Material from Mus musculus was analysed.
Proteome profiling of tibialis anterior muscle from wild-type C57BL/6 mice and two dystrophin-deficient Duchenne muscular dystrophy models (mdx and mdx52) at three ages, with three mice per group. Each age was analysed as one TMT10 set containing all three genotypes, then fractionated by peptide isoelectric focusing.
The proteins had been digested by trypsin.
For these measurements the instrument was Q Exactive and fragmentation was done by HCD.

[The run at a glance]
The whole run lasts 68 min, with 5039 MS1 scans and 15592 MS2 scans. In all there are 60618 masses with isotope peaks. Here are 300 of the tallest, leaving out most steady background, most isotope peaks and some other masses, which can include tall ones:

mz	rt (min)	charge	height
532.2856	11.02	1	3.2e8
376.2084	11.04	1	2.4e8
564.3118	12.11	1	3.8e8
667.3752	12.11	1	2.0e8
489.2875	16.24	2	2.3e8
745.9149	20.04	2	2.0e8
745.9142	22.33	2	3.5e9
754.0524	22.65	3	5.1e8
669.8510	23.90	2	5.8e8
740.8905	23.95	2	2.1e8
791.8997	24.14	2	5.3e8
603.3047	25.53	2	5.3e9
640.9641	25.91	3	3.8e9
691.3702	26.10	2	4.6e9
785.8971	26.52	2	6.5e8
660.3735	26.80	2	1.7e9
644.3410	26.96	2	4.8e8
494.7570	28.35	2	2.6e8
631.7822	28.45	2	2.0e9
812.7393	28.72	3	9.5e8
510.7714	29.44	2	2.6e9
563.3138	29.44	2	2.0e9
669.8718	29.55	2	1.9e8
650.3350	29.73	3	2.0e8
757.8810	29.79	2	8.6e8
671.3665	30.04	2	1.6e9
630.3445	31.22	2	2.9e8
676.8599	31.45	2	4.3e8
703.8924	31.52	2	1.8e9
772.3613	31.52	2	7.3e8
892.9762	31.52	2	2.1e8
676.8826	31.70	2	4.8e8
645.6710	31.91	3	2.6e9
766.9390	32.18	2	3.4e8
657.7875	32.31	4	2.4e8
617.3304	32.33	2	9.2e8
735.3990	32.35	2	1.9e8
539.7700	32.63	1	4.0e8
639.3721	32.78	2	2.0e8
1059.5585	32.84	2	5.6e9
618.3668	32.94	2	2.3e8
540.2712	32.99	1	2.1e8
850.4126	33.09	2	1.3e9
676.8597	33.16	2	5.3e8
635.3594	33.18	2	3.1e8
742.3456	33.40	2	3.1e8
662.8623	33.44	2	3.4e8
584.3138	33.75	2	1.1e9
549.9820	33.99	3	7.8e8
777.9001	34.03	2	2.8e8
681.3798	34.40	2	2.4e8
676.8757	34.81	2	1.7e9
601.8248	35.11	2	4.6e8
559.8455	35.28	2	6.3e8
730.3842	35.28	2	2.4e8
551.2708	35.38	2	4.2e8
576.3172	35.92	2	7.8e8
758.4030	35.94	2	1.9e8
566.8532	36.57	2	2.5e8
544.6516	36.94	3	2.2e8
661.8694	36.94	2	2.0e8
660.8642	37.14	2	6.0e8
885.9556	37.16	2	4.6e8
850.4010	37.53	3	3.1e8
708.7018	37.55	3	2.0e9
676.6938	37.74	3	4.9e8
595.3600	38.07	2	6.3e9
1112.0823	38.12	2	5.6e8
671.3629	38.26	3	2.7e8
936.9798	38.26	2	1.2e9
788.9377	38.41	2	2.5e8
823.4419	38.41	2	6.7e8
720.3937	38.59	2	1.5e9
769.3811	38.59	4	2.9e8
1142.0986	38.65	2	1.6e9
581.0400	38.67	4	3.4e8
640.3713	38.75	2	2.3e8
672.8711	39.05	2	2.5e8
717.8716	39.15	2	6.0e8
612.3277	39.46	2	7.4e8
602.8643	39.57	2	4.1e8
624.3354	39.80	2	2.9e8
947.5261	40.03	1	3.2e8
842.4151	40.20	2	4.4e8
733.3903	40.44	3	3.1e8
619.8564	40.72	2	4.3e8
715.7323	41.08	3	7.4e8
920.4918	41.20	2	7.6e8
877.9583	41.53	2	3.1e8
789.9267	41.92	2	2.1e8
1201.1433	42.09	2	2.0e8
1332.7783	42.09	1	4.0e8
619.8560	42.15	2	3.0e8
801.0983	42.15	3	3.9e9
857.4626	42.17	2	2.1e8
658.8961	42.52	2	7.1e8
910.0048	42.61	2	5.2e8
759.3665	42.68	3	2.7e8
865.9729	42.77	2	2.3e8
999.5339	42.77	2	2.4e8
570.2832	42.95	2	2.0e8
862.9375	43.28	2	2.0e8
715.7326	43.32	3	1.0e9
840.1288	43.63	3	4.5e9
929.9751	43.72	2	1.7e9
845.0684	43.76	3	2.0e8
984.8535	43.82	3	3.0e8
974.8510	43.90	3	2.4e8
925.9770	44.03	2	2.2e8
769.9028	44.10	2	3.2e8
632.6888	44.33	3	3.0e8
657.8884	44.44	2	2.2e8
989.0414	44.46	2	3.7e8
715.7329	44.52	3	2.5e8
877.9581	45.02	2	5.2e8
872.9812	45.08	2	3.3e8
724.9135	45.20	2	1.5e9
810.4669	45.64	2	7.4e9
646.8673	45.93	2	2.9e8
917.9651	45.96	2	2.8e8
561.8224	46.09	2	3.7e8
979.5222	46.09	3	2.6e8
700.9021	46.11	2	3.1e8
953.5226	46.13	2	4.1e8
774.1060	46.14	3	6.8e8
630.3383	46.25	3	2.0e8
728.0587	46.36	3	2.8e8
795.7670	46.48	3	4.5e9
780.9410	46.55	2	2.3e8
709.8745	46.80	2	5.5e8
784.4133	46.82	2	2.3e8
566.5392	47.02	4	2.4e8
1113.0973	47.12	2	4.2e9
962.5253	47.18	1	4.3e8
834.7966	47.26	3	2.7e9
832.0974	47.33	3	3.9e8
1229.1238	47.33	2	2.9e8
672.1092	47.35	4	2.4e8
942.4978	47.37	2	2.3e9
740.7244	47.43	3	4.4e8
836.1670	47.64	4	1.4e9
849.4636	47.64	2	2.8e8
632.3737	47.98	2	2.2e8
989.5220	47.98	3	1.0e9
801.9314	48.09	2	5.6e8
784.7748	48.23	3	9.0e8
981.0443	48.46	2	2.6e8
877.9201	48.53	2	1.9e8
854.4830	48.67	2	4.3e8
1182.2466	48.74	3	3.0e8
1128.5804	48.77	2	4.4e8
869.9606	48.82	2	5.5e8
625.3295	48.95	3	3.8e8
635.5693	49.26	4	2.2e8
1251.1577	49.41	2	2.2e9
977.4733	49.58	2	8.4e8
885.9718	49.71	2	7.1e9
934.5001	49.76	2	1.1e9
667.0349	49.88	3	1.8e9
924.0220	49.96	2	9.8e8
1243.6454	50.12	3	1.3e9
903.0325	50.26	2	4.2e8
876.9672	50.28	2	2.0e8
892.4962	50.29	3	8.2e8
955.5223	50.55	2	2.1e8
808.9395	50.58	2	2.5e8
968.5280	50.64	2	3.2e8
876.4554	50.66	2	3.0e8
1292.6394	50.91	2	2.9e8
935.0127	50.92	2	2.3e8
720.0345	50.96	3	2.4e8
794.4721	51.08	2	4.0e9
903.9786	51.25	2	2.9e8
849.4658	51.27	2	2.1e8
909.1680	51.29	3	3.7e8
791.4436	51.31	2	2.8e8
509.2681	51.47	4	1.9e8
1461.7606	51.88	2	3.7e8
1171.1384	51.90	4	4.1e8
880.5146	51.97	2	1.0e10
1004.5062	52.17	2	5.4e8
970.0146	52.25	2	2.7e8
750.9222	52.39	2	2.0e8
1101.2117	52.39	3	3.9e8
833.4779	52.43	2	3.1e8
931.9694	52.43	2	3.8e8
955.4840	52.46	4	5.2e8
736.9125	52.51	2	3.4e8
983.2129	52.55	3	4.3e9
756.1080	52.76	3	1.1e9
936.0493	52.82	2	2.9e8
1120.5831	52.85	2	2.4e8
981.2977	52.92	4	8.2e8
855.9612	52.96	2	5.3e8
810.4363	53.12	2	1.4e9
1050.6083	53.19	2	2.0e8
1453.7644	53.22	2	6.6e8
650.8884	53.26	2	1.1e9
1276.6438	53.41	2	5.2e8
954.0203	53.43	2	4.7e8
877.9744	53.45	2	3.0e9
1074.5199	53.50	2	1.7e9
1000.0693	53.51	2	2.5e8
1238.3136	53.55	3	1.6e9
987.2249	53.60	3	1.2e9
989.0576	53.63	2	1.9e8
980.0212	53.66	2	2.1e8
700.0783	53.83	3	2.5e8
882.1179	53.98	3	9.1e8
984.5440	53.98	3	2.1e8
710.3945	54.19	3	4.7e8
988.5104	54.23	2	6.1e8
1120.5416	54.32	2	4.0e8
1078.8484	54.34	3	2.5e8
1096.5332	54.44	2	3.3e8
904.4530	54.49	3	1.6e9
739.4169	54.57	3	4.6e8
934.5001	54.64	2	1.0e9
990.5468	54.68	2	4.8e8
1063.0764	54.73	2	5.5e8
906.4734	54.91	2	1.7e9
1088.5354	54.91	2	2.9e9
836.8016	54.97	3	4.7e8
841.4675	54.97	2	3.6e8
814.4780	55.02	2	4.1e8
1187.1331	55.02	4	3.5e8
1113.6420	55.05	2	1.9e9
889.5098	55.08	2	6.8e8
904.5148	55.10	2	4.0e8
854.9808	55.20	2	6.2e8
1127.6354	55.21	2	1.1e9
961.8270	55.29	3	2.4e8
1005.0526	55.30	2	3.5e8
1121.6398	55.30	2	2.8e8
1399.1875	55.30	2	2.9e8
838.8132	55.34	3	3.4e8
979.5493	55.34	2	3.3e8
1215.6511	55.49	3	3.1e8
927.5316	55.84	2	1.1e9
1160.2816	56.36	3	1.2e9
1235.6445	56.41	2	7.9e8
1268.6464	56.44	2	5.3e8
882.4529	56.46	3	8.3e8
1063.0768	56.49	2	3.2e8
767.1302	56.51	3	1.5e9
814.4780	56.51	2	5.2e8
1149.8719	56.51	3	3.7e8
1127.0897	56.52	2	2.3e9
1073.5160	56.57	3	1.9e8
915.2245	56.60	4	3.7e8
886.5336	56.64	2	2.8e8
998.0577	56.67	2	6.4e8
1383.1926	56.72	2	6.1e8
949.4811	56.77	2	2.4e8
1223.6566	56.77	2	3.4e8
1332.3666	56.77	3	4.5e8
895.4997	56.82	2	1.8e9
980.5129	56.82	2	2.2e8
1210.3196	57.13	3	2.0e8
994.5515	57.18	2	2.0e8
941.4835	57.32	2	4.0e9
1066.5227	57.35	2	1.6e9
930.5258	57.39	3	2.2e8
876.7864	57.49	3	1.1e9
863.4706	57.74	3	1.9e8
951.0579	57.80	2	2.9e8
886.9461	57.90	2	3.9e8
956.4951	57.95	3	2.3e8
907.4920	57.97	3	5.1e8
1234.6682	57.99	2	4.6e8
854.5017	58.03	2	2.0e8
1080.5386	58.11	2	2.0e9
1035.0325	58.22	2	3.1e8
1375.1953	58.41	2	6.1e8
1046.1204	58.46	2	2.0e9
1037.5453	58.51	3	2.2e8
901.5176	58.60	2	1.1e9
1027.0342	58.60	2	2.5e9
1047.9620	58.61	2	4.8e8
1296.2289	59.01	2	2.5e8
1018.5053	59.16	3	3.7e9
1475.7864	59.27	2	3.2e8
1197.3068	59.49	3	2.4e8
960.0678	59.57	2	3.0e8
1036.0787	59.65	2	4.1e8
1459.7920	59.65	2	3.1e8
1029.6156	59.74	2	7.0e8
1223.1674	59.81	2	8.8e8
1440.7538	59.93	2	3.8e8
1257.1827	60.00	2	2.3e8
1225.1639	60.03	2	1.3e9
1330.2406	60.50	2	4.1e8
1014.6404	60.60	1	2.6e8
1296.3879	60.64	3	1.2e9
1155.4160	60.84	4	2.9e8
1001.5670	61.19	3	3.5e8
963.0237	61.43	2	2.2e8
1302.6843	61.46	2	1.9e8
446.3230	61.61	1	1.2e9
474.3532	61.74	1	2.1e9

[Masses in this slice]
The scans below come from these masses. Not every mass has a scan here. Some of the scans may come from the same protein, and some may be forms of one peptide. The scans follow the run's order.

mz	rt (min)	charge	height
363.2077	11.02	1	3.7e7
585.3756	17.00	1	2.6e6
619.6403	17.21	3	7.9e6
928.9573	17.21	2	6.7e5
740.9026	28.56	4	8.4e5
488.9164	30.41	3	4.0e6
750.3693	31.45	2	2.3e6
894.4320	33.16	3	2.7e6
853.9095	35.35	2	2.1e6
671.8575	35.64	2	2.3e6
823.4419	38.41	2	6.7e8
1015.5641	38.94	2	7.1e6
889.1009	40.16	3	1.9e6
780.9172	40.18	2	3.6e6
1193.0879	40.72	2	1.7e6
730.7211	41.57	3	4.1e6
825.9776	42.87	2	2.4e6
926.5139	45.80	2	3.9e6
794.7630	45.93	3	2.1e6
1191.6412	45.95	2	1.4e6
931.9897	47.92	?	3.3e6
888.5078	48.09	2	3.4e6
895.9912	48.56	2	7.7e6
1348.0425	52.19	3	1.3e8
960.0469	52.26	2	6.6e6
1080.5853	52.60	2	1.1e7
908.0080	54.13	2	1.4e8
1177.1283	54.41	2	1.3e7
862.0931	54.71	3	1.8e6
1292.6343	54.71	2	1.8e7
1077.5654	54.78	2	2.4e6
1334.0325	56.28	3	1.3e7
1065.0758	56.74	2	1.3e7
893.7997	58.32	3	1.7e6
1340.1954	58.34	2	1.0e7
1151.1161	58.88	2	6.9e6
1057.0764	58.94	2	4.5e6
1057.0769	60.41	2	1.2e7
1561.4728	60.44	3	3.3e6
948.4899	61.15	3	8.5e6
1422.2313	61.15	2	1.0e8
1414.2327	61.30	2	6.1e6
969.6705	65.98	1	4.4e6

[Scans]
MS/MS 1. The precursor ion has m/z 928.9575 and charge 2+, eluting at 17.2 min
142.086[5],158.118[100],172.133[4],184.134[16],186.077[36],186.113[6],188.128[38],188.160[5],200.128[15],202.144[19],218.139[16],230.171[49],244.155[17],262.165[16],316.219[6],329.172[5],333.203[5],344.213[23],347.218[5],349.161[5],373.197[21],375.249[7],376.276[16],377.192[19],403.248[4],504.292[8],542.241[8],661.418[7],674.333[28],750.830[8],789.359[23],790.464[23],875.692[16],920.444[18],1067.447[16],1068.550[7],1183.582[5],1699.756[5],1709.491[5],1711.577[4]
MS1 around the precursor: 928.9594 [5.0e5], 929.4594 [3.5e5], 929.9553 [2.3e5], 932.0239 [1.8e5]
Match: (tmt)-NSQDDYDEERK(tmt)
Est. probability: 99%
Marked peaks:
230.171,tag ion
316.219,a1
344.213,b1
376.276,y1
403.248,a2
661.418,y3
674.333,b4
789.359,b5
790.464,y4
920.444,precursor-17^2
1067.447,b7
1068.550,y6
1183.582,y7

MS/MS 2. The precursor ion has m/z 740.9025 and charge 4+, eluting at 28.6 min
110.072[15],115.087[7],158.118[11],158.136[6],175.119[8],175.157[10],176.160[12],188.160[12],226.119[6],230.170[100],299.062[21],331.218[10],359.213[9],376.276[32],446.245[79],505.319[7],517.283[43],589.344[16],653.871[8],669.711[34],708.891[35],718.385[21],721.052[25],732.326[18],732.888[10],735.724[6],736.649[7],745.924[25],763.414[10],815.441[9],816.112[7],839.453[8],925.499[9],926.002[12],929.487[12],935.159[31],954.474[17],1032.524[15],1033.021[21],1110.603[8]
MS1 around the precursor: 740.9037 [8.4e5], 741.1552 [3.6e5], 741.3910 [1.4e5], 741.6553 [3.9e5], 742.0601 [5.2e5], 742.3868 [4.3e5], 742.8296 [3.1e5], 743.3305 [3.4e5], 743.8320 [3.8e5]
Match: (tmt)-TDAPQPDVK(tmt)DEEGK(tmt)EEEK(tmt)
Est. probability: 99%
Marked peaks:
230.170,tag ion
331.218,b1
376.276,y1
446.245,b2
505.319,y2
517.283,b3
589.344,y6^2
653.871,y7^2
669.711,y11^3
718.385,y8^2
736.649,precursor-17^4
763.414,y4
815.441,y15^3
839.453,b6
954.474,b7

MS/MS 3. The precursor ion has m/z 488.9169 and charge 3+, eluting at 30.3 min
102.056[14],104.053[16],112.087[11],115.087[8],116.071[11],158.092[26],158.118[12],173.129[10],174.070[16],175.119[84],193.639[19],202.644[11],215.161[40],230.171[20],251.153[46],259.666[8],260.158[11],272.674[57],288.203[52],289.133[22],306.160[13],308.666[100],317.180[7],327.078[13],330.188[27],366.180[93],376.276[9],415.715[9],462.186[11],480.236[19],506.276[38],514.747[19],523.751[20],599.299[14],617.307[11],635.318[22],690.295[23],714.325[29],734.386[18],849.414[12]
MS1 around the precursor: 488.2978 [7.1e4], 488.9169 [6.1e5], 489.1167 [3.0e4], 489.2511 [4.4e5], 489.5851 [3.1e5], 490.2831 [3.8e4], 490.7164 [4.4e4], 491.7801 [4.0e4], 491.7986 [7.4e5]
Match: (tmt)-RDDDVESIMR
Est. probability: 99%
Marked peaks:
102.056,Imm-E
104.053,Imm-M
112.087,Imm-R-17
158.092,y1-17
175.119,y1
193.639,b1^2
230.171,tag ion
251.153,b2^2
289.133,y2-17
306.160,y2
308.666,b3^2
366.180,b4^2
415.715,b5^2
480.236,b6^2
506.276,y4
514.747,b7-18^2
523.751,b7^2
599.299,b3-17
617.307,y5-18
635.318,y5
714.325,b4-17
734.386,y6
849.414,y7

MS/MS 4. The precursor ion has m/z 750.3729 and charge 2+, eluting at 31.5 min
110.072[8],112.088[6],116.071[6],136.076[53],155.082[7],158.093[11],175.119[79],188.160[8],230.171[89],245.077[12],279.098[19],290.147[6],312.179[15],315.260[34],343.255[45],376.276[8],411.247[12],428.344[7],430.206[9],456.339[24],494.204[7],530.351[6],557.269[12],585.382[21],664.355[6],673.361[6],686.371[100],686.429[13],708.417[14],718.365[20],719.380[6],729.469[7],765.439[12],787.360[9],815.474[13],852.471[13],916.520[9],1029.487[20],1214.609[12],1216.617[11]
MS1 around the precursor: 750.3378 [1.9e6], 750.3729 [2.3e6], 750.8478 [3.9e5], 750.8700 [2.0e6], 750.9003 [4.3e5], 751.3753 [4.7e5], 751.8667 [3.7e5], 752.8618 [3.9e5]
Match: (tmt)-IIETETM(ox)M(ox)DR
Est. probability: 90%
Marked peaks:
112.088,Imm-R-17
158.093,y1-17
175.119,y1
230.171,tag ion
290.147,y2
315.260,a1
343.255,b1
428.344,a2
456.339,b2
585.382,b3
686.429,b4
718.365,precursor-64^2
815.474,b5
916.520,b6

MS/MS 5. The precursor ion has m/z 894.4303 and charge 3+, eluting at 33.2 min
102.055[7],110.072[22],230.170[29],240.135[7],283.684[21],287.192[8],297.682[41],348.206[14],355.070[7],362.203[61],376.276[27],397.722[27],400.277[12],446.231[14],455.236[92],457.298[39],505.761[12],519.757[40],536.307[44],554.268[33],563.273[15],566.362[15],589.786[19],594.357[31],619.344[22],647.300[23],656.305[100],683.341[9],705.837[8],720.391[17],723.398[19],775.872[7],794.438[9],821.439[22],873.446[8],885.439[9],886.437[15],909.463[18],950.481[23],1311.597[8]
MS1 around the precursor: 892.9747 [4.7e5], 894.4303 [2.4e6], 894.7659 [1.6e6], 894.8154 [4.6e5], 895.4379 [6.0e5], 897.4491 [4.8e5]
Match: (tmt)-GLGHEADESADVGTVETTM(ox)C(cam)K(tmt)
Est. probability: 99%
Marked peaks:
102.055,Imm-E
110.072,Imm-H
230.170,tag ion
287.192,b1
297.682,b4^2
362.203,b5^2
376.276,y1
397.722,b6^2
400.277,b2
446.231,b7-18^2
455.236,b7^2
457.298,b3
519.757,b8^2
536.307,y2
554.268,b9-18^2
563.273,b9^2
566.362,a4
589.786,b10-18^2
594.357,b4
619.344,y3-64
647.300,b11-18^2
656.305,b11^2
683.341,y3
705.837,b12^2
720.391,y4-64
723.398,b5
775.872,b14-18^2
794.438,b6
821.439,y5-64
885.439,y5
909.463,b7
950.481,y6-64
1311.597,b11

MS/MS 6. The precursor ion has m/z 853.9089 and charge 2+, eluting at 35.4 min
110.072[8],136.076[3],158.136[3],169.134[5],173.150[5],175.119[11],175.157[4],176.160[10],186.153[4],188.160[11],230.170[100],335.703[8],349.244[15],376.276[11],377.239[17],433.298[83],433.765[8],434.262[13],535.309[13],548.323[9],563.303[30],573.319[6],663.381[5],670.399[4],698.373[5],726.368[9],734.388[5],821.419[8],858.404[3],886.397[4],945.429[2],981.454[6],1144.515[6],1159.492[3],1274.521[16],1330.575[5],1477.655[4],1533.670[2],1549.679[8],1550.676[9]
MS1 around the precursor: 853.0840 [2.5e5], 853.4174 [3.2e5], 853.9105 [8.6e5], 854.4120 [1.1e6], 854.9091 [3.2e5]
Match: (tmt)-FGEYC(cam)SGEDGK(tmt)
Est. probability: 99%
Marked peaks:
136.076,Imm-Y
230.170,tag ion
349.244,a1
376.276,y1
377.239,b1
433.298,y2
434.262,b2
535.309,a3
548.323,y3
563.303,b3
698.373,a4
726.368,b4
734.388,y5
821.419,y6
858.404,a5
886.397,b5
981.454,y7
1144.515,y8
1159.492,b8
1274.521,b9
1330.575,y10

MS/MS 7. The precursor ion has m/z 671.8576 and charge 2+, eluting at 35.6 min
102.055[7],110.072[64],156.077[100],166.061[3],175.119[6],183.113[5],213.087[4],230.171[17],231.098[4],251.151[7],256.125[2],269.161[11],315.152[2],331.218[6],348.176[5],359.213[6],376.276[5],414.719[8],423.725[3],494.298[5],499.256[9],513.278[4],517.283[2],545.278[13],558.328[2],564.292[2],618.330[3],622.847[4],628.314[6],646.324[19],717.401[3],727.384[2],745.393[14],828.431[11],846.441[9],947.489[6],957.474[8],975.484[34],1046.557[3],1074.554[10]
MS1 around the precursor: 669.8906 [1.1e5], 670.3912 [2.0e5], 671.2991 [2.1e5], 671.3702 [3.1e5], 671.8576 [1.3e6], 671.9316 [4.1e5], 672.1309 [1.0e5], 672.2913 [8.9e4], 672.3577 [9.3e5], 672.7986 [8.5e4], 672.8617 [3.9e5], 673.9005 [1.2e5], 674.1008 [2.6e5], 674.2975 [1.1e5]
Match: (tmt)-EGETVTEVIH
Est. probability: 99%
Marked peaks:
102.055,Imm-E
110.072,Imm-H
156.077,y1
213.087,internal ET-18
230.171,tag ion
231.098,internal ET
251.151,y2-18
269.161,y2
331.218,a1
359.213,b1
517.283,a3
545.278,b3
618.330,a4
628.314,b4-18
646.324,b4
717.401,a5
727.384,b5-18
745.393,b5
828.431,b6-18
846.441,b6
947.489,a7
957.474,b7-18
975.484,b7
1046.557,a8
1074.554,b8

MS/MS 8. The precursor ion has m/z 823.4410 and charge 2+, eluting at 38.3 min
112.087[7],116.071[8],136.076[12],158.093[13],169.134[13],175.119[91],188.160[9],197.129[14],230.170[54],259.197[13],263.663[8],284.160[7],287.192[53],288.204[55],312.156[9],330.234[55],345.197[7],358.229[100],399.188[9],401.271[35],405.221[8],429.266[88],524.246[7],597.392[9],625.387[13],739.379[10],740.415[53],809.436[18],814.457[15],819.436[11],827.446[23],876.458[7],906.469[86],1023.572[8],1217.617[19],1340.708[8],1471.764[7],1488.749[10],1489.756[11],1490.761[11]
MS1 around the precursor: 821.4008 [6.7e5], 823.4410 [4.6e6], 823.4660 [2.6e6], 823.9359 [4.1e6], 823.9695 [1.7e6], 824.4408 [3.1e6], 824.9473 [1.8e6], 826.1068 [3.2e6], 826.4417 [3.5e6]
Match: (tmt)-GAAPVDSPVVYADR
Est. probability: 99%
Marked peaks:
112.087,Imm-R-17
136.076,Imm-Y
158.093,y1-17
169.134,internal PV-28
175.119,y1
197.129,internal PV
230.170,tag ion
259.197,a1
284.160,internal SPV
287.192,b1
312.156,internal PVD
330.234,a2
358.229,b2
399.188,internal PVDS
401.271,a3
429.266,b3
524.246,y4
597.392,a5
625.387,b5
740.415,b6
809.436,b7-18
819.436,y7
827.446,b7
906.469,y8
1023.572,b9
1217.617,y11
1471.764,b13

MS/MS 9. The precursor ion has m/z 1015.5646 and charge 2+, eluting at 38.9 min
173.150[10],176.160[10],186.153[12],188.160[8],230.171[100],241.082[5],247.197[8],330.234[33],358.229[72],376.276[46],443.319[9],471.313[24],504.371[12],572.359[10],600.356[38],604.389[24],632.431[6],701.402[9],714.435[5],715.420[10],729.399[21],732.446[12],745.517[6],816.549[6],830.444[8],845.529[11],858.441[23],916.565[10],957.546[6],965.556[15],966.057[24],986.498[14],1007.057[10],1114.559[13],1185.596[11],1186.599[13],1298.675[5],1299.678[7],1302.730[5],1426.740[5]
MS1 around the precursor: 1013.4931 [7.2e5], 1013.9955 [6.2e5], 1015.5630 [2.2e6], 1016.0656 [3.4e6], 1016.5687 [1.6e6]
Match: (tmt)-QLEEEQQALQK(succ)K(tmt)
Est. probability: 90%
Marked peaks:
230.171,tag ion
330.234,a1
358.229,b1
376.276,y1
443.319,a2
471.313,b2
572.359,a3
600.356,b3
604.389,y2
701.402,a4
714.435,y3-18
715.420,y3-17
729.399,b4
732.446,y3
830.444,a5
845.529,y4
858.441,b5
916.565,y5
986.498,b6
1007.057,precursor-17^2
1114.559,b7
1185.596,b8
1186.599,b8 M+1
1298.675,b9
1299.678,b9 M+1
1426.740,b10

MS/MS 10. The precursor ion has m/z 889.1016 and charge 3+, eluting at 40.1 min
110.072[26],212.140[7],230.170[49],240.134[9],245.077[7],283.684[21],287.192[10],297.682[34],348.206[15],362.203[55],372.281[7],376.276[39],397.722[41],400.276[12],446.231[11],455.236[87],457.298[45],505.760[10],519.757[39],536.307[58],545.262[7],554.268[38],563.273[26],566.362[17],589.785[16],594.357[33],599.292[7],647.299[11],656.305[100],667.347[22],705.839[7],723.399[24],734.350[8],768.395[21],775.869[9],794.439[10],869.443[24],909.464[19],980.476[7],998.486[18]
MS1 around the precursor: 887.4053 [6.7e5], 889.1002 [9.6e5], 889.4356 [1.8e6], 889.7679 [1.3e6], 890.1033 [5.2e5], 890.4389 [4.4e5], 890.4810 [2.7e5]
Relative to scan 5, the neutral mass is about 15.99 Da lighter. The peaks in common include scan 5's b7, b7^2, b8^2, b9^2, b11^2, b12^2, y1 and y2. Shifted by that mass: that scan's y3 to 667.347, y5 to 869.443.
Match: (tmt)-GLGHEADESADVGTVETTMC(cam)K(tmt)
Est. probability: 99%
Marked peaks:
110.072,Imm-H
230.170,tag ion
245.077,internal DE
287.192,b1
297.682,b4^2
362.203,b5^2
372.281,a2
376.276,y1
397.722,b6^2
400.276,b2
446.231,b7-18^2
455.236,b7^2
457.298,b3
519.757,b8^2
536.307,y2
554.268,b9-18^2
563.273,b9^2
566.362,a4
589.785,b10-18^2
594.357,b4
647.299,b11-18^2
656.305,b11^2
667.347,y3
705.839,b12^2
723.399,b5
734.350,b13^2
768.395,y4
775.869,b14-18^2
794.439,b6
869.443,y5
909.464,b7
980.476,y6-18
998.486,y6

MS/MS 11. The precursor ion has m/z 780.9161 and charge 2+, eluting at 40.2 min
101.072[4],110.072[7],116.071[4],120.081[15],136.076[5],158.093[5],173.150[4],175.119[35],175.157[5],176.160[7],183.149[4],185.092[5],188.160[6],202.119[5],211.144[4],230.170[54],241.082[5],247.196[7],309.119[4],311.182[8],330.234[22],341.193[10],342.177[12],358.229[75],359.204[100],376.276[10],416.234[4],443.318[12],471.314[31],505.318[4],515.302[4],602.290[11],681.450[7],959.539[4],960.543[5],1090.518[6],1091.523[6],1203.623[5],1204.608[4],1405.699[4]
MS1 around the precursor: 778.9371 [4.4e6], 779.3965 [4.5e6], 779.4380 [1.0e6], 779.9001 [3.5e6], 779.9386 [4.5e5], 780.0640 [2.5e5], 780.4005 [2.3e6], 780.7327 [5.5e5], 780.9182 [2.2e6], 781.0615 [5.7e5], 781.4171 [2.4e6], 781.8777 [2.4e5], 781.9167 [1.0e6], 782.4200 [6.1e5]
Match: (tmt)-QLPIYDQDPSR
Est. probability: 99%
Marked peaks:
101.072,Imm-Q
136.076,Imm-Y
158.093,y1-17
175.119,y1
183.149,internal LP-28
185.092,internal PS
211.144,internal LP
230.170,tag ion
330.234,a1
341.193,y3-18
342.177,y3-17
358.229,b1
359.204,y3
443.318,a2
471.314,b2
602.290,y5
681.450,b4
959.539,b6
960.543,b6 M+1
1090.518,y9
1091.523,y9 M+1

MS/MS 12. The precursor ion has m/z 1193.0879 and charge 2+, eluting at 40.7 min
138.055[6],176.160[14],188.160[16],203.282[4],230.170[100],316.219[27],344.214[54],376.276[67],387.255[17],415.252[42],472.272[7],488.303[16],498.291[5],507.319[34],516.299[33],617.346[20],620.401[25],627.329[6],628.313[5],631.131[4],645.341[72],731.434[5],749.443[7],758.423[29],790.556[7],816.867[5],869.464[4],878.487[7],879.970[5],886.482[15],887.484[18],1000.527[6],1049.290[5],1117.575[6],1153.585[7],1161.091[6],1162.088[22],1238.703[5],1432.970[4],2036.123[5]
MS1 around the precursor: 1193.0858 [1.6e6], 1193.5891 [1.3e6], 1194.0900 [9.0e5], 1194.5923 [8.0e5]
Match: (tmt)-NATELQNSGM(ox)SEEELMK(tmt)
Est. probability: 99%
Marked peaks:
230.170,tag ion
316.219,a1
344.214,b1
376.276,y1
387.255,a2
415.252,b2
488.303,a3
498.291,b3-18
507.319,y2
516.299,b3
617.346,a4
620.401,y3
627.329,b4-18
628.313,b4-17
645.341,b4
731.434,y4-18
749.443,y4
758.423,b5
869.464,b6-17
878.487,y5
886.482,b6
1000.527,b7
1161.091,precursor-64^2

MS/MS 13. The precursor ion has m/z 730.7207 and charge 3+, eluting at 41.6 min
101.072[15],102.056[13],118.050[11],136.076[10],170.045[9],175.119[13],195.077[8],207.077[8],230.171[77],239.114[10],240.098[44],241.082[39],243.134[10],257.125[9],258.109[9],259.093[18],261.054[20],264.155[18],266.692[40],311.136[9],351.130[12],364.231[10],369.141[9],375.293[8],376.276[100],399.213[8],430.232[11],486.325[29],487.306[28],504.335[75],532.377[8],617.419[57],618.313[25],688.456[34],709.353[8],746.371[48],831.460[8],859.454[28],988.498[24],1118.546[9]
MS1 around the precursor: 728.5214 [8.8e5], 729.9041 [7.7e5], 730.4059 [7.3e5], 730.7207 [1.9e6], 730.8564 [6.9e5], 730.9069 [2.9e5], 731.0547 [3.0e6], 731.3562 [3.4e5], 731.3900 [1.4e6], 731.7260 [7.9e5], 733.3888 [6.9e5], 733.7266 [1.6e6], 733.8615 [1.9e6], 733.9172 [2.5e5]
Match: (tmt)-C(cam)K(succ)QLEEEQQALQK(tmt)
Est. probability: 90%
Marked peaks:
101.072,Imm-Q
102.056,Imm-E
230.171,tag ion
240.098,internal EQ-18
241.082,internal EE-18
243.134,internal LE
257.125,internal QQ
258.109,internal EQ
259.093,internal EE
376.276,y1
430.232,b4^2
486.325,y2-18
487.306,y2-17
504.335,y2
617.419,y3
618.313,b2
688.456,y4
746.371,b3
831.460,a4
859.454,b4
988.498,b5

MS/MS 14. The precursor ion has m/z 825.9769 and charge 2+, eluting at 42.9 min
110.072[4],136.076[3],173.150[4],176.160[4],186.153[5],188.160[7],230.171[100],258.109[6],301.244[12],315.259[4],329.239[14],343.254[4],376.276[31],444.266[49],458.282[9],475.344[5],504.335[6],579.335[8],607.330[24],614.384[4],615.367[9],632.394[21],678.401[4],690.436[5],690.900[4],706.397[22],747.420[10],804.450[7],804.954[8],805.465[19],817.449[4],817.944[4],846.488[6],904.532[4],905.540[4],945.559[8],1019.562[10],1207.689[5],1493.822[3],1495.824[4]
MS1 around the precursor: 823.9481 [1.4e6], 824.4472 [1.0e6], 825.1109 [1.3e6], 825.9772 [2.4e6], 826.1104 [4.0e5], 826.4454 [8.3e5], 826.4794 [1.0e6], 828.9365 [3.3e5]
Match: (tmt)-VDYVVVDQQK(tmt)
Est. probability: 99%
Marked peaks:
136.076,Imm-Y
230.171,tag ion
301.244,a1
329.239,b1
376.276,y1
444.266,b2
504.335,y2
579.335,a3
607.330,b3
614.384,y3-18
615.367,y3-17
632.394,y3
678.401,a4
706.397,b4
747.420,y4
805.465,b5
846.488,y5
904.532,b6
905.540,b6 M+1
945.559,y6
1019.562,b7
1207.689,y8

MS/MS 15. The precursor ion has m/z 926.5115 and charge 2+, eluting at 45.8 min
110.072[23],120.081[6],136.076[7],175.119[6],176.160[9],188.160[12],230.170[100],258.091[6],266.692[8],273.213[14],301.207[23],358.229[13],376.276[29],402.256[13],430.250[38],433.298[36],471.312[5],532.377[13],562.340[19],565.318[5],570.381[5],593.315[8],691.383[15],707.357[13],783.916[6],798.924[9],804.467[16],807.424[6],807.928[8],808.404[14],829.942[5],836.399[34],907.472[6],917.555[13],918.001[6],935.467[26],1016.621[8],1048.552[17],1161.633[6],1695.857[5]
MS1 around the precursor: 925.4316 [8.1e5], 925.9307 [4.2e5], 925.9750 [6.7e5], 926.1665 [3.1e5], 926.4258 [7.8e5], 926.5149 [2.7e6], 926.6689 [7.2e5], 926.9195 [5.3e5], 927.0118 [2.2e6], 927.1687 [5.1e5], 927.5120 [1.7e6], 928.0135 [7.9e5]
Match: (tmt)-AEYNEVLLEEGK(tmt)
Est. probability: 99%
Marked peaks:
136.076,Imm-Y
230.170,tag ion
273.213,a1
301.207,b1
376.276,y1
402.256,a2
430.250,b2
433.298,y2
562.340,y3
565.318,a3
593.315,b3
691.383,y4
707.357,b4
804.467,y5
808.404,a5
836.399,b5
907.472,a6
917.555,y6
918.001,precursor-17^2
935.467,b6
1016.621,y7
1048.552,b7
1161.633,b8

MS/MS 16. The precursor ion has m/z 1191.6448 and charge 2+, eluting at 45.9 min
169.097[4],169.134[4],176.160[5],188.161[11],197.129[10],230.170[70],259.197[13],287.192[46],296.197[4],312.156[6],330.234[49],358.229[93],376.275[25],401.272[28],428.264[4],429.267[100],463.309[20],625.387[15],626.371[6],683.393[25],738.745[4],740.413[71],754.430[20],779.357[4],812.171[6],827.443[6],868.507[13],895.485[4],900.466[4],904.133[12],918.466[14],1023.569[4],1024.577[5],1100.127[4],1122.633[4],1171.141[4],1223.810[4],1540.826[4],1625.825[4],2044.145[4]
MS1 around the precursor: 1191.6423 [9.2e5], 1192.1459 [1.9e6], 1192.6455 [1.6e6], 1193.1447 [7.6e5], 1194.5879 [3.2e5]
Match: (tmt)-GAAPVDSPVVYADRAGYSK(tmt) picked at isotope +1
Est. probability: 99%
Marked peaks:
169.097,internal AP
169.134,internal PV-28
197.129,internal PV
230.170,tag ion
259.197,a1
287.192,b1
296.197,internal PVV
312.156,internal PVD
330.234,a2
358.229,b2
376.275,y1
401.272,a3
429.267,b3
463.309,y2
625.387,b5
626.371,y3
683.393,y4
740.413,b6
754.430,y5
827.443,b7
1023.569,b9
1024.577,b9 M+1
1122.633,b10

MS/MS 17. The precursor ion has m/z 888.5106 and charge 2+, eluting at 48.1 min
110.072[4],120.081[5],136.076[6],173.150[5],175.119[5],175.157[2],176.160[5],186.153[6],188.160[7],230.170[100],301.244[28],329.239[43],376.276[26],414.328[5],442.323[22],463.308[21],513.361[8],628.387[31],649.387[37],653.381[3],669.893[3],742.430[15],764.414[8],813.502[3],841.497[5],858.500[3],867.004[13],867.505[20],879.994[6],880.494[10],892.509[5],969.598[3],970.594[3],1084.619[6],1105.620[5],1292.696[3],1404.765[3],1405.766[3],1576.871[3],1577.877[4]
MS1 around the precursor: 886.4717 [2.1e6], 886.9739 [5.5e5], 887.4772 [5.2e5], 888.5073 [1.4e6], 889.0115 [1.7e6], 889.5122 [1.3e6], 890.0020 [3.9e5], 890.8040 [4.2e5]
Match: no peptide assigned

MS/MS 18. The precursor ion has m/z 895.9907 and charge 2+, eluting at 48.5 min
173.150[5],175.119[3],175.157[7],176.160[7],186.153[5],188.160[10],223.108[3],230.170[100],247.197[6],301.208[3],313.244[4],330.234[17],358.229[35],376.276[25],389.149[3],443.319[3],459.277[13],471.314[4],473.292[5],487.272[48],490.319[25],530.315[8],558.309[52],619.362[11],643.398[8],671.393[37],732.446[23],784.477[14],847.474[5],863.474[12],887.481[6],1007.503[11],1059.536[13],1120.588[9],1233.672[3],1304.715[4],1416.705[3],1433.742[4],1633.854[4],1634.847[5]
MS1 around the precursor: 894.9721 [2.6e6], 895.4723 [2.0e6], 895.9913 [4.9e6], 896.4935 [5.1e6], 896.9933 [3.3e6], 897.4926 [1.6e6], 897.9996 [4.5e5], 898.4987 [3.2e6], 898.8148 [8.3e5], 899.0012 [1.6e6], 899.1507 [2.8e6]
Match: (tmt)-QEAIIC(cam)DLENK(tmt)
Est. probability: 99%
Marked peaks:
230.170,tag ion
330.234,a1
358.229,b1
376.276,y1
389.149,internal IC(cam)D
459.277,a2
473.292,y2-17
487.272,b2
490.319,y2
530.315,a3
558.309,b3
619.362,y3
643.398,a4
671.393,b4
732.446,y4
784.477,b5
847.474,y5
887.481,precursor-17^2
1007.503,y6
1059.536,b7
1120.588,y7
1233.672,y8
1304.715,y9
1433.742,y10

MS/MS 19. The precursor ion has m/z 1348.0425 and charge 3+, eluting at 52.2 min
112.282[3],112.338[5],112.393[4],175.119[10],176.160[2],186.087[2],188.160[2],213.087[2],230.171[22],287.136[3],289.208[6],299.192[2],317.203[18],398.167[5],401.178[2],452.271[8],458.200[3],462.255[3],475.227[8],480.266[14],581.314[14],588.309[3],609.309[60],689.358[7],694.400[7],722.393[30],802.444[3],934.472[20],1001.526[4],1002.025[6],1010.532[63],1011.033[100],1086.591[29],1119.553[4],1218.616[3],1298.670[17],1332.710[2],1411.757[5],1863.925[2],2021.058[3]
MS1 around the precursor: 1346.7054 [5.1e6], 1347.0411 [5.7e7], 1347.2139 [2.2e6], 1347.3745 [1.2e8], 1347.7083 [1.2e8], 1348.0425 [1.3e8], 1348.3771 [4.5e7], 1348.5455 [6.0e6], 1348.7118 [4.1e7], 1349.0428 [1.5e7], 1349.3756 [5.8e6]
Match: (tmt)-SITNDSAVLSLFQSIN(deam)TM(ox)HPQLLELLNQLDERR
Est. probability: 10%
Next best: (tmt)-SITN(deam)DSAVLSLFQSINTM(ox)HPQLLELLNQLDERR - 10%; (tmt)-SITNDSAVLSLFQSINTM(ox)HPQLLELLN(deam)QLDERR - 10%; (tmt)-SITNDSAVLSLFQ(deam)SINTM(ox)HPQLLELLNQLDERR - 5%
Marked peaks (best match):
175.119,y1
230.171,tag ion
289.208,a1
317.203,b1
401.178,internal DER
1002.025,y16-18^2
1011.033,y16^2
2021.058,y16

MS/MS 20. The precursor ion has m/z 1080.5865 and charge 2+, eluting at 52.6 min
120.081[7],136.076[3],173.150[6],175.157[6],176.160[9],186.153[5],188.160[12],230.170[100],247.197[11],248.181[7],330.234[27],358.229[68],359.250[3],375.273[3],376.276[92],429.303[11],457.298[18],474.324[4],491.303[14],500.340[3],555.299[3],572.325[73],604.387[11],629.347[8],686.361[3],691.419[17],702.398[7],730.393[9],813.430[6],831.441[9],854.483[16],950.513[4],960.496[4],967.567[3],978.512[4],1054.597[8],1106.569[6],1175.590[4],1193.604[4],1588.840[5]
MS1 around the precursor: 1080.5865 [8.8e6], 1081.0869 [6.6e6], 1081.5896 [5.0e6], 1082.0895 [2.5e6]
Match: (tmt)-QVDGTTFQSIYSLDK(tmt)
Est. probability: 99%
Marked peaks:
120.081,Imm-F
136.076,Imm-Y
230.170,tag ion
330.234,a1
358.229,b1
359.250,y1-17
376.276,y1
429.303,a2
457.298,b2
491.303,y2
555.299,b3-17
572.325,b3
604.387,y3
629.347,b4
691.419,y4
702.398,a5
730.393,b5
813.430,b6-18
831.441,b6
854.483,y5
950.513,a7
960.496,b7-18
967.567,y6
978.512,b7
1054.597,y7
1106.569,b8
1175.590,b9-18
1193.604,b9
1588.840,y12

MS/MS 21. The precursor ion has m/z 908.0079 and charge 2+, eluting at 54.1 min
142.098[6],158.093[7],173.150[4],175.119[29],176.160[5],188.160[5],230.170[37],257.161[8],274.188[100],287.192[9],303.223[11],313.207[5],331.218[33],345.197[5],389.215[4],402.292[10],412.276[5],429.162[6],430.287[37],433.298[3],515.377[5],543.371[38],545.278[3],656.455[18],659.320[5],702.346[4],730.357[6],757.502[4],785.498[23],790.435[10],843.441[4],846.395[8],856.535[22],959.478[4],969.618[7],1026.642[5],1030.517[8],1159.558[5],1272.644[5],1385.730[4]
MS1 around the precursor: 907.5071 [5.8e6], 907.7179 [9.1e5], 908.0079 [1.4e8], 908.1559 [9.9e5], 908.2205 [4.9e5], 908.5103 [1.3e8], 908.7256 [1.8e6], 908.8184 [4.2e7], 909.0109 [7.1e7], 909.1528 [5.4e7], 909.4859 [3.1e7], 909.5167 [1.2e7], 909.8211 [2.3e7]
Match: (tmt)-TVLLEALGSPSEDVR
Est. probability: 99%
Marked peaks:
158.093,y1-17
175.119,y1
230.170,tag ion
257.161,y2-17
274.188,y2
303.223,a1
331.218,b1
389.215,y3
402.292,a2
412.276,b2-18
429.162,internal PSED
430.287,b2
515.377,a3
543.371,b3
656.455,b4
702.346,y6
757.502,a5
785.498,b5
846.395,y8
856.535,b6
959.478,y9
969.618,b7
1026.642,b8
1030.517,y10
1159.558,y11
1272.644,y12
1385.730,y13

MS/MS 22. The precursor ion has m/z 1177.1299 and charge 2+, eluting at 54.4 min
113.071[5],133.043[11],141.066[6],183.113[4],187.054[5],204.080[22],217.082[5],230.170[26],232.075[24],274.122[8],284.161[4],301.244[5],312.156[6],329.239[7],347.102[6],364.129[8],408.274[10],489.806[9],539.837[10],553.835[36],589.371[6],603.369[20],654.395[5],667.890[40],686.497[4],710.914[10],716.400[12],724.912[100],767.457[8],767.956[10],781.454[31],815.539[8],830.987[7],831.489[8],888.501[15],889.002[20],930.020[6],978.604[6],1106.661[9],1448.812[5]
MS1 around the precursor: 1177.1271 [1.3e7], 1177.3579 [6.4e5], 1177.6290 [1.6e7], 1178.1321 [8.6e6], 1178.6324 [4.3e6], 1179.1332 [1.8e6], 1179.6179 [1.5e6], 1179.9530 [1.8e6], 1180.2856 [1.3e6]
Match: (tmt)-VK(tmt)EYQVENIVDTLC(cam)AN
Est. probability: 99%
Marked peaks:
133.043,Imm-C(cam)
204.080,internal C(cam)A-28
217.082,internal DT
230.170,tag ion
232.075,internal C(cam)A
274.122,internal LC(cam)
301.244,a1
329.239,b1
347.102,y3-17
364.129,y3
686.497,b2
716.400,b8-17^2
724.912,b8^2
781.454,b9^2
815.539,b3
830.987,b10^2
831.489,b10^2 M+1
888.501,b11^2
889.002,b11^2 M+1
930.020,b12-18^2
978.604,b4
1106.661,b5
1448.812,b8

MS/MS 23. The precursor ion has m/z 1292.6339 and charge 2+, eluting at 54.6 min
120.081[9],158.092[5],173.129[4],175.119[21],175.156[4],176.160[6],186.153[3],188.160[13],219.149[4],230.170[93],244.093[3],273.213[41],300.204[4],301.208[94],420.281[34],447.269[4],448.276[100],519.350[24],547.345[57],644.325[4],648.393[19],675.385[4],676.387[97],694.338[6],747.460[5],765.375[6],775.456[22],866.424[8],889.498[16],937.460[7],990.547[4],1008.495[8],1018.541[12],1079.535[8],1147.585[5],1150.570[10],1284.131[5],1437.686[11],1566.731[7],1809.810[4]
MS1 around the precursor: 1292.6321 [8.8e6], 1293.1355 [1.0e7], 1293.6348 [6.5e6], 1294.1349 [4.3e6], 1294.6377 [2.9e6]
Match: (tmt)-AFVEVNEEGTEAAAATAGMMTVR
Est. probability: 99%
Marked peaks:
120.081,Imm-F
158.092,y1-17
175.119,y1
230.170,tag ion
244.093,internal NE
273.213,a1
301.208,b1
420.281,a2
448.276,b2
519.350,a3
547.345,b3
648.393,a4
676.387,b4
694.338,y6
747.460,a5
765.375,y7
775.456,b5
866.424,y8
889.498,b6
937.460,y9
990.547,a7
1008.495,y10
1018.541,b7
1079.535,y11
1147.585,b8
1150.570,y12
1284.131,precursor-17^2
1437.686,y15
1566.731,y16
1809.810,y18

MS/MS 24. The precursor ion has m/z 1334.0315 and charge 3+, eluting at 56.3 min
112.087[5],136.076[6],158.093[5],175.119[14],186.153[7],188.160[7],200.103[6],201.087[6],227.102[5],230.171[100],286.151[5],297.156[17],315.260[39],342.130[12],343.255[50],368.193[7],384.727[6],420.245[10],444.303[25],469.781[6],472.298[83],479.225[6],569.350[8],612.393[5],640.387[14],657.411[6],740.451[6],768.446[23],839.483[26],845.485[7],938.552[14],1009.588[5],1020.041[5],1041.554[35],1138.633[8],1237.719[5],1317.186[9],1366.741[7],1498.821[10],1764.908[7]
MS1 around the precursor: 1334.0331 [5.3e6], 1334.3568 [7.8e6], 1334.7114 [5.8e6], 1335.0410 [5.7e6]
Match: (tmt)-IEPAQAVAEVEPLPEDYYTRPVNLTEVTTLQQR picked at isotope +1
Est. probability: 35%
Marked peaks:
112.087,Imm-R-17
136.076,Imm-Y
158.093,y1-17
175.119,y1
200.103,internal AQ
201.087,internal AE
227.102,internal EP
230.171,tag ion
286.151,y2-17
297.156,internal PAQ
315.260,a1
342.130,internal PED
343.255,b1
368.193,internal PAQA
444.303,a2
472.298,b2
569.350,b3
612.393,a4
640.387,b4
740.451,a5
768.446,b5
839.483,b6
845.485,y7
938.552,b7
1009.588,b8
1041.554,y17^2
1138.633,b9
1317.186,y22^2
1366.741,b11
1498.821,y13

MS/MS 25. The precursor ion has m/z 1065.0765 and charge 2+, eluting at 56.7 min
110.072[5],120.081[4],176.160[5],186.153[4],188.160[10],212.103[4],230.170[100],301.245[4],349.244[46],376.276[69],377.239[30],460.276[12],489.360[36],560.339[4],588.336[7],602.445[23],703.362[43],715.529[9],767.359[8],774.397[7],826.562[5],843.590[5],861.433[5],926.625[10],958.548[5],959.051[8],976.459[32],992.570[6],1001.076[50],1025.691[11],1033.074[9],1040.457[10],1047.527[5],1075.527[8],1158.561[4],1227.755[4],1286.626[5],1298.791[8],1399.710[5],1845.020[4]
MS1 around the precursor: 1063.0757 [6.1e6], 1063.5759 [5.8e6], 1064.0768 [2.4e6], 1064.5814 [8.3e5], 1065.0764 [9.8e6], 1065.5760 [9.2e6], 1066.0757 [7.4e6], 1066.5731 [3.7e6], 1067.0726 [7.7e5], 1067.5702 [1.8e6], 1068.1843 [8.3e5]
Match: (tmt)-FM(ox)QDASDVM(ox)QLLLK(tmt)
Est. probability: 99%
Marked peaks:
120.081,Imm-F
230.170,tag ion
349.244,a1
376.276,y1
377.239,b1
460.276,b2-64
489.360,y2
588.336,b3-64
602.445,y3
703.362,b4-64
715.529,y4
767.359,b4
774.397,b5-64
826.562,y5-17
843.590,y5
861.433,b6-64
926.625,y6-64
976.459,b7-64
1025.691,y7-64
1033.074,precursor-64^2
1040.457,b7
1075.527,b8-64
1227.755,y9-64
1298.791,y10-64

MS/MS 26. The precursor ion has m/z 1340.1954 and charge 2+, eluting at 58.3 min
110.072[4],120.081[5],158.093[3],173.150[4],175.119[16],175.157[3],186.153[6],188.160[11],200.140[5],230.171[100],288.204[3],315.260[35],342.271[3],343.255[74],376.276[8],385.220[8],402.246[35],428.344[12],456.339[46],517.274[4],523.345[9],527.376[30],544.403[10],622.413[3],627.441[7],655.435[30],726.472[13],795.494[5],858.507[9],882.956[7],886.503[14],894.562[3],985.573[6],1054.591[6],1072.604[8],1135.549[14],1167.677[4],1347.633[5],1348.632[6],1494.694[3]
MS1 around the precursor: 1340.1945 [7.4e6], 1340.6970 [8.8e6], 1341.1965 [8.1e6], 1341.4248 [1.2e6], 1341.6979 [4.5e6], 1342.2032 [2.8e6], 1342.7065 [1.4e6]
Match: (tmt)-LIAQAC(cam)VSIFPDSGNFNVDNIR
Est. probability: 99%
Marked peaks:
120.081,Imm-F
158.093,y1-17
175.119,y1
230.171,tag ion
288.204,y2
315.260,a1
343.255,b1
385.220,y3-17
402.246,y3
428.344,a2
456.339,b2
517.274,y4
527.376,b3
627.441,a4
655.435,b4
726.472,b5
858.507,a6
886.503,b6
985.573,b7
1054.591,b8-18
1072.604,b8
1135.549,y10
1167.677,b9-18
1347.633,y12
1348.632,y12 M+1
1494.694,y13

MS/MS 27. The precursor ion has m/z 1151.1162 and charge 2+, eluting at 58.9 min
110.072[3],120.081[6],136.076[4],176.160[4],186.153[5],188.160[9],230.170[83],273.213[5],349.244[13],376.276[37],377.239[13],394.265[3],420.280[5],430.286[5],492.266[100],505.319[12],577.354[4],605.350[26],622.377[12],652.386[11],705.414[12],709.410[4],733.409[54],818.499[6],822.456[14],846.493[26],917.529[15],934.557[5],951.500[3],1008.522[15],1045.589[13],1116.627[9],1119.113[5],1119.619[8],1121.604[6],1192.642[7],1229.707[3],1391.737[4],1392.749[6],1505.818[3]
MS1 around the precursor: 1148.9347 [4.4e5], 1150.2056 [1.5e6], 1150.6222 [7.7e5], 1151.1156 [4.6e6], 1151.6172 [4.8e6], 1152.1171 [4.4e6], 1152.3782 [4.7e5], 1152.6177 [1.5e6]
Match: (tmt)-FDLQLAQALGESM(ox)FEK(tmt)
Est. probability: 99%
Marked peaks:
120.081,Imm-F
230.170,tag ion
349.244,a1
376.276,y1
377.239,b1
492.266,b2
505.319,y2
577.354,a3
605.350,b3
652.386,y3
705.414,a4
733.409,b4
818.499,a5
822.456,y5-64
846.493,b5
917.529,b6
951.500,y6-64
1008.522,y7-64
1045.589,b7
1116.627,b8
1119.113,precursor-64^2
1119.619,precursor-64^2 M+1
1121.604,y8-64
1192.642,y9-64
1229.707,b9
1391.737,y11-64
1392.749,y11-64 M+1

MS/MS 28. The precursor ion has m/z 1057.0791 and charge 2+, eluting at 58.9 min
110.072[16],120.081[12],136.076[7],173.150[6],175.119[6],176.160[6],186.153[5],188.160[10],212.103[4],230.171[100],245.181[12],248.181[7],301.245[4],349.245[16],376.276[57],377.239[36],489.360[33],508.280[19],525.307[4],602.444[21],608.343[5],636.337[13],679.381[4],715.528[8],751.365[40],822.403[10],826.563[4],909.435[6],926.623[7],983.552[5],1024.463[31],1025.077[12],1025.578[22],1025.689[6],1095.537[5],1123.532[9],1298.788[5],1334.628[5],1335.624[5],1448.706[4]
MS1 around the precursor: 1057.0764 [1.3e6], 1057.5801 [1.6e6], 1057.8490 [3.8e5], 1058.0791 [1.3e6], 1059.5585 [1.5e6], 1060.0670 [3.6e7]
Compared with scan 25, this peptide measures about 15.99 Da lighter. The peaks in common include scan 25's b1, y1, y2, y3 and y4. Moved by the same mass: scan 25's b4 to 751.365, b7 to 1024.463.
Match: (tmt)-FMQDASDVM(ox)QLLLK(tmt)
Est. probability: 99%
Marked peaks:
120.081,Imm-F
230.171,tag ion
349.245,a1
376.276,y1
377.239,b1
489.360,y2
508.280,b2
602.444,y3
608.343,a3
636.337,b3
715.528,y4
751.365,b4
822.403,b5
826.563,y5-17
909.435,b6
926.623,y6-64
1024.463,b7
1025.077,precursor-64^2
1025.578,precursor-64^2 M+1
1025.689,y7-64
1095.537,a8
1123.532,b8
1298.788,y10-64
1334.628,b10-64
1335.624,b10-64 M+1

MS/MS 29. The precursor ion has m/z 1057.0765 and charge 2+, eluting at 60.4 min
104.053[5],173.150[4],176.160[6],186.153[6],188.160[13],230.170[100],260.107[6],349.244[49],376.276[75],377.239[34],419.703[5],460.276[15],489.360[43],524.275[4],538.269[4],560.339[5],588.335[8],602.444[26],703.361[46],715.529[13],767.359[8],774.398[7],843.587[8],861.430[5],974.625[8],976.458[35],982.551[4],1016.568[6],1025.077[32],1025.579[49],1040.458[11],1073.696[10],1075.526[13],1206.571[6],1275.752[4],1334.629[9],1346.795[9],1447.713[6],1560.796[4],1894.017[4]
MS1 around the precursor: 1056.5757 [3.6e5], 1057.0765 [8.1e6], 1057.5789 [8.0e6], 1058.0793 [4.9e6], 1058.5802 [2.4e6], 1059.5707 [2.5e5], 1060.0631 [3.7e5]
Same precursor as scan 28. A modification may sit on another residue here, which would move the fragments between the two sites. Recurring here: scan 28's b1, y1, y2, y3 and y4.
Match: (tmt)-FM(ox)QDASDVMQLLLK(tmt)
Est. probability: 99%
Marked peaks:
104.053,Imm-M
230.170,tag ion
260.107,internal MQ
349.244,a1
376.276,y1
377.239,b1
460.276,b2-64
489.360,y2
524.275,b2
588.335,b3-64
602.444,y3
703.361,b4-64
715.529,y4
767.359,b4
774.398,b5-64
843.587,y5
861.430,b6-64
974.625,y6
976.458,b7-64
1025.077,precursor-64^2
1025.579,precursor-64^2 M+1
1040.458,b7
1073.696,y7
1075.526,b8-64
1206.571,b9-64
1275.752,y9
1334.629,b10-64
1346.795,y10
1447.713,b11-64
1560.796,b12-64

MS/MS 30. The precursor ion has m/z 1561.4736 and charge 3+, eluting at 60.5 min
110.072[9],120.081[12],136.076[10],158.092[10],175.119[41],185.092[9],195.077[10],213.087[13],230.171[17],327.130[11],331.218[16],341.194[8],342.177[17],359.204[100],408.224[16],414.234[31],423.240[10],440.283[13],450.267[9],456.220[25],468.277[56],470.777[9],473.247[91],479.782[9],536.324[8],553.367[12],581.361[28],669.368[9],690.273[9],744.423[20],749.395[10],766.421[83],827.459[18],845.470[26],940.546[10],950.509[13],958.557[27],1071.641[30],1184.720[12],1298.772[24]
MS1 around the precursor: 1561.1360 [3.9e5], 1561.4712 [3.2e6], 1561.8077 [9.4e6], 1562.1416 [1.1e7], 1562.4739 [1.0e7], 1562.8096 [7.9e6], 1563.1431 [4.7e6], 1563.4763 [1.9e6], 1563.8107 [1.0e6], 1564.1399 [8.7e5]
Match: (tmt)-THLYTLILNPDNSFEILVDQSVVNSGNLLNDM(ox)TPPVNPSR
Est. probability: 90%
Marked peaks:
110.072,Imm-H
120.081,Imm-F
136.076,Imm-Y
158.092,y1-17
175.119,y1
185.092,internal PS
213.087,internal PD
230.171,tag ion
327.130,internal NPD
331.218,b1
341.194,y3-18
342.177,y3-17
359.204,y3
408.224,internal PPVN
414.234,b5-18^2
423.240,b5^2
440.283,a2
450.267,b2-18
456.220,y4-17
468.277,b2
470.777,b6-18^2
473.247,y4
479.782,b6^2
536.324,b7^2
553.367,a3
581.361,b3
669.368,y6
690.273,internal PDNSFE
744.423,b4
749.395,y7-17
766.421,y7
827.459,b5-18
845.470,b5
940.546,b6-18
950.509,y9-64
958.557,b6
1071.641,b7
1184.720,b8
1298.772,b9

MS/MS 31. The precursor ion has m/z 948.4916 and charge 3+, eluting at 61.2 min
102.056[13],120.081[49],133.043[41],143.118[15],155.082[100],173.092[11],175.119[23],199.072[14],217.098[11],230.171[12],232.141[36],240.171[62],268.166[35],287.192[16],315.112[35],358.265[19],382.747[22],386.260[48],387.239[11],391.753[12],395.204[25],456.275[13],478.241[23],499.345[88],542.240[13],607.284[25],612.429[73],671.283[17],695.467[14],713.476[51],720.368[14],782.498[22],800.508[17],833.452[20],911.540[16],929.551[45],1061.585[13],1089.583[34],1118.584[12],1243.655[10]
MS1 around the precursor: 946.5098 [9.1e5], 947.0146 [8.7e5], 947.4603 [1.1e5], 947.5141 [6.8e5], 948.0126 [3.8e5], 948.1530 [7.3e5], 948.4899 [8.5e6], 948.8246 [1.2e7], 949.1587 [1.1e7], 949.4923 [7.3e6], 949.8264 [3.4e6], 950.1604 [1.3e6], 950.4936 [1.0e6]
Match: (tmt)-GVILTSEC(cam)PGIFSAGLDLLEM(ox)YGR
Est. probability: 99%
Marked peaks:
102.056,Imm-E
120.081,Imm-F
133.043,Imm-C(cam)
155.082,internal PG
175.119,y1
230.171,tag ion
232.141,y2
268.166,internal PGI
287.192,b1
315.112,internal C(cam)PG
358.265,a2
386.260,b2
395.204,y3
478.241,y4-64
499.345,b3
542.240,y4
607.284,y5-64
612.429,b4
671.283,y5
695.467,b5-18
713.476,b5
720.368,y6-64
782.498,b6-18
800.508,b6
833.452,y7-64
911.540,b7-18
929.551,b7
1061.585,a8
1089.583,b8
1118.584,y10-64
1243.655,b10

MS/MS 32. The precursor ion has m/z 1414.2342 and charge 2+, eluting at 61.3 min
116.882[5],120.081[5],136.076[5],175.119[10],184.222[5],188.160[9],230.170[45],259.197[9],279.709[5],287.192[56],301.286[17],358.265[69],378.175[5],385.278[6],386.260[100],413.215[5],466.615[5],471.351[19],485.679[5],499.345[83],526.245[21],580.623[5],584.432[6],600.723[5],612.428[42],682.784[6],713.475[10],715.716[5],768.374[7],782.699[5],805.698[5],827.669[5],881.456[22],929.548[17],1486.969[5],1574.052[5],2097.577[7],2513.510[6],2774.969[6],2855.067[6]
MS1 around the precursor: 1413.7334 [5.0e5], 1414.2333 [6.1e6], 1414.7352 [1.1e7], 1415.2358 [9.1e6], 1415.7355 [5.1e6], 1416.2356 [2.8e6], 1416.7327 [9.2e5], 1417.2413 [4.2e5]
Relative to scan 31, the neutral mass is about 16.00 Da lighter. Shared peaks include scan 31's b1, b2, b3, b4, b5, b7 and y1. Shifted by that mass: scan 31's y4 to 526.245.
Match: (tmt)-GVILTSEC(cam)PGIFSAGLDLLEMYGR
Est. probability: 90%
Marked peaks:
120.081,Imm-F
136.076,Imm-Y
175.119,y1
230.170,tag ion
259.197,a1
287.192,b1
358.265,a2
378.175,y3-17
386.260,b2
471.351,a3
499.345,b3
526.245,y4
584.432,a4
612.428,b4
713.475,b5
768.374,y6
881.456,y7
929.548,b7

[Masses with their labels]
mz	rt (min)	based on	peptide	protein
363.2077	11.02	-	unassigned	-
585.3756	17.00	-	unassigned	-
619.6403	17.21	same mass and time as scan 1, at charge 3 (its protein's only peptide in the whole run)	(tmt)-NSQDDYDEERK(tmt)	Srp72 (rests on one peptide)
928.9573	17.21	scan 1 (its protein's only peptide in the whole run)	(tmt)-NSQDDYDEERK(tmt)	Srp72 (rests on one peptide)
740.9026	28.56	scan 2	(tmt)-TDAPQPDVK(tmt)DEEGK(tmt)EEEK(tmt)	Canx
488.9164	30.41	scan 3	(tmt)-RDDDVESIMR	Myo18b
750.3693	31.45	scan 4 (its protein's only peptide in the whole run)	(tmt)-IIETETM(ox)M(ox)DR	Armc8 (rests on one peptide)
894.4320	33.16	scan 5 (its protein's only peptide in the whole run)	(tmt)-GLGHEADESADVGTVETTM(ox)C(cam)K(tmt)	Ifi47 (rests on one peptide)
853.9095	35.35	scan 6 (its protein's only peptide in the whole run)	(tmt)-FGEYC(cam)SGEDGK(tmt)	Kiaa0513 (rests on one peptide)
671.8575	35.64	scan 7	(tmt)-EGETVTEVIH	Postn
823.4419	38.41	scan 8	(tmt)-GAAPVDSPVVYADR	Lmcd1
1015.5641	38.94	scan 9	(tmt)-QLEEEQQALQK(succ)K(tmt)	Tpm2
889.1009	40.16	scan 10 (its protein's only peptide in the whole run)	(tmt)-GLGHEADESADVGTVETTMC(cam)K(tmt)	Ifi47 (rests on one peptide)
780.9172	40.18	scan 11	(tmt)-QLPIYDQDPSR	Lmcd1
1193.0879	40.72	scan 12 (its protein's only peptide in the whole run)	(tmt)-NATELQNSGM(ox)SEEELMK(tmt)	Pex19 (rests on one peptide)
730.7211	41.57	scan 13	(tmt)-C(cam)K(succ)QLEEEQQALQK(tmt)	Tpm2
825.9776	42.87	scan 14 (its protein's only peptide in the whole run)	(tmt)-VDYVVVDQQK(tmt)	Gab1 (rests on one peptide)
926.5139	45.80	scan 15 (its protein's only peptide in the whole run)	(tmt)-AEYNEVLLEEGK(tmt)	Ripk1 (rests on one peptide)
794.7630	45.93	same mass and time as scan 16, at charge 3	(tmt)-GAAPVDSPVVYADRAGYSK(tmt) picked at isotope +1	Lmcd1
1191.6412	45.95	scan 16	(tmt)-GAAPVDSPVVYADRAGYSK(tmt) picked at isotope +1	Lmcd1
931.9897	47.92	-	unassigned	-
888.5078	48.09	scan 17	unassigned	-
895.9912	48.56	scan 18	(tmt)-QEAIIC(cam)DLENK(tmt)	Myo18b
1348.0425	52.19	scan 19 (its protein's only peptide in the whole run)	(tmt)-SITNDSAVLSLFQSIN(deam)TM(ox)HPQLLELLNQLDERR (only a guess)	Hgs, if the peptide is right (rests on one peptide)
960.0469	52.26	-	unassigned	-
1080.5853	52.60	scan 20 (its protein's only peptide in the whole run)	(tmt)-QVDGTTFQSIYSLDK(tmt)	Mrpl58 (rests on one peptide)
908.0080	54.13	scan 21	(tmt)-TVLLEALGSPSEDVR	Cand2
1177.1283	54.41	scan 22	(tmt)-VK(tmt)EYQVENIVDTLC(cam)AN	Cand2
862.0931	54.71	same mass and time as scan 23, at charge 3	(tmt)-AFVEVNEEGTEAAAATAGMMTVR	Serpinb6
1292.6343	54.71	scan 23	(tmt)-AFVEVNEEGTEAAAATAGMMTVR	Serpinb6
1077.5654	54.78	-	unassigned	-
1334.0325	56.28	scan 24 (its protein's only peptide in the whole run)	(tmt)-IEPAQAVAEVEPLPEDYYTRPVNLTEVTTLQQR picked at isotope +1 (only a guess)	Dctn4, if the peptide is right (rests on one peptide)
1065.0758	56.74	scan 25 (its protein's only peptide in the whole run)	(tmt)-FM(ox)QDASDVM(ox)QLLLK(tmt)	Ipo5 (rests on one peptide)
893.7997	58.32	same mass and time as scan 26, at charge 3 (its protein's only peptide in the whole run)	(tmt)-LIAQAC(cam)VSIFPDSGNFNVDNIR	Cct8 (rests on one peptide)
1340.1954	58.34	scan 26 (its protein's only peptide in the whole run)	(tmt)-LIAQAC(cam)VSIFPDSGNFNVDNIR	Cct8 (rests on one peptide)
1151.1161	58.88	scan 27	(tmt)-FDLQLAQALGESM(ox)FEK(tmt)	Myo18b
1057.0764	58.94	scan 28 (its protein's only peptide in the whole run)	(tmt)-FMQDASDVM(ox)QLLLK(tmt)	Ipo5 (rests on one peptide)
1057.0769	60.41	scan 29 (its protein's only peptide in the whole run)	(tmt)-FM(ox)QDASDVMQLLLK(tmt)	Ipo5 (rests on one peptide)
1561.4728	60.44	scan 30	(tmt)-THLYTLILNPDNSFEILVDQSVVNSGNLLNDM(ox)TPPVNPSR	Canx
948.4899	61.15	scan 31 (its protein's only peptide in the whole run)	(tmt)-GVILTSEC(cam)PGIFSAGLDLLEM(ox)YGR	Eci1 (rests on one peptide)
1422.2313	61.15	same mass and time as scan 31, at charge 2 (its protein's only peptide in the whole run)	(tmt)-GVILTSEC(cam)PGIFSAGLDLLEM(ox)YGR	Eci1 (rests on one peptide)
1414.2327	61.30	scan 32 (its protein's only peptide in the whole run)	(tmt)-GVILTSEC(cam)PGIFSAGLDLLEMYGR	Eci1 (rests on one peptide)
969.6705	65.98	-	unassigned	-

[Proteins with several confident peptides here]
- Scans 2 and 30: 2 peptides of Calnexin (Canx, P35564). These scans cover residues 236-275 and 518-535 of its 591 residues.
- Scans 3, 18 and 27: 3 peptides of Myosin XVIIIb (Myo18b, E9PV66). These scans cover residues 1649-1664, 2008-2018 and 2591-2600 of its 2605 residues.
- Scans 8, 11 and 16: 3 peptides of LIM and cysteine-rich domains protein 1 (Lmcd1, Q8VEE1). These scans cover residues 160-170 and 248-266 of its 365 residues.
- Scans 9 and 13: 2 peptides of Tropomyosin beta chain (Tpm2, P58774). These scans cover residues 36-49 of its 284 residues.
- Scans 21 and 22: 2 peptides of Cullin-associated NEDD8-dissociated protein 2 (Cand2, Q6ZQ73). These scans cover residues 79-94 and 863-877 of its 1235 residues.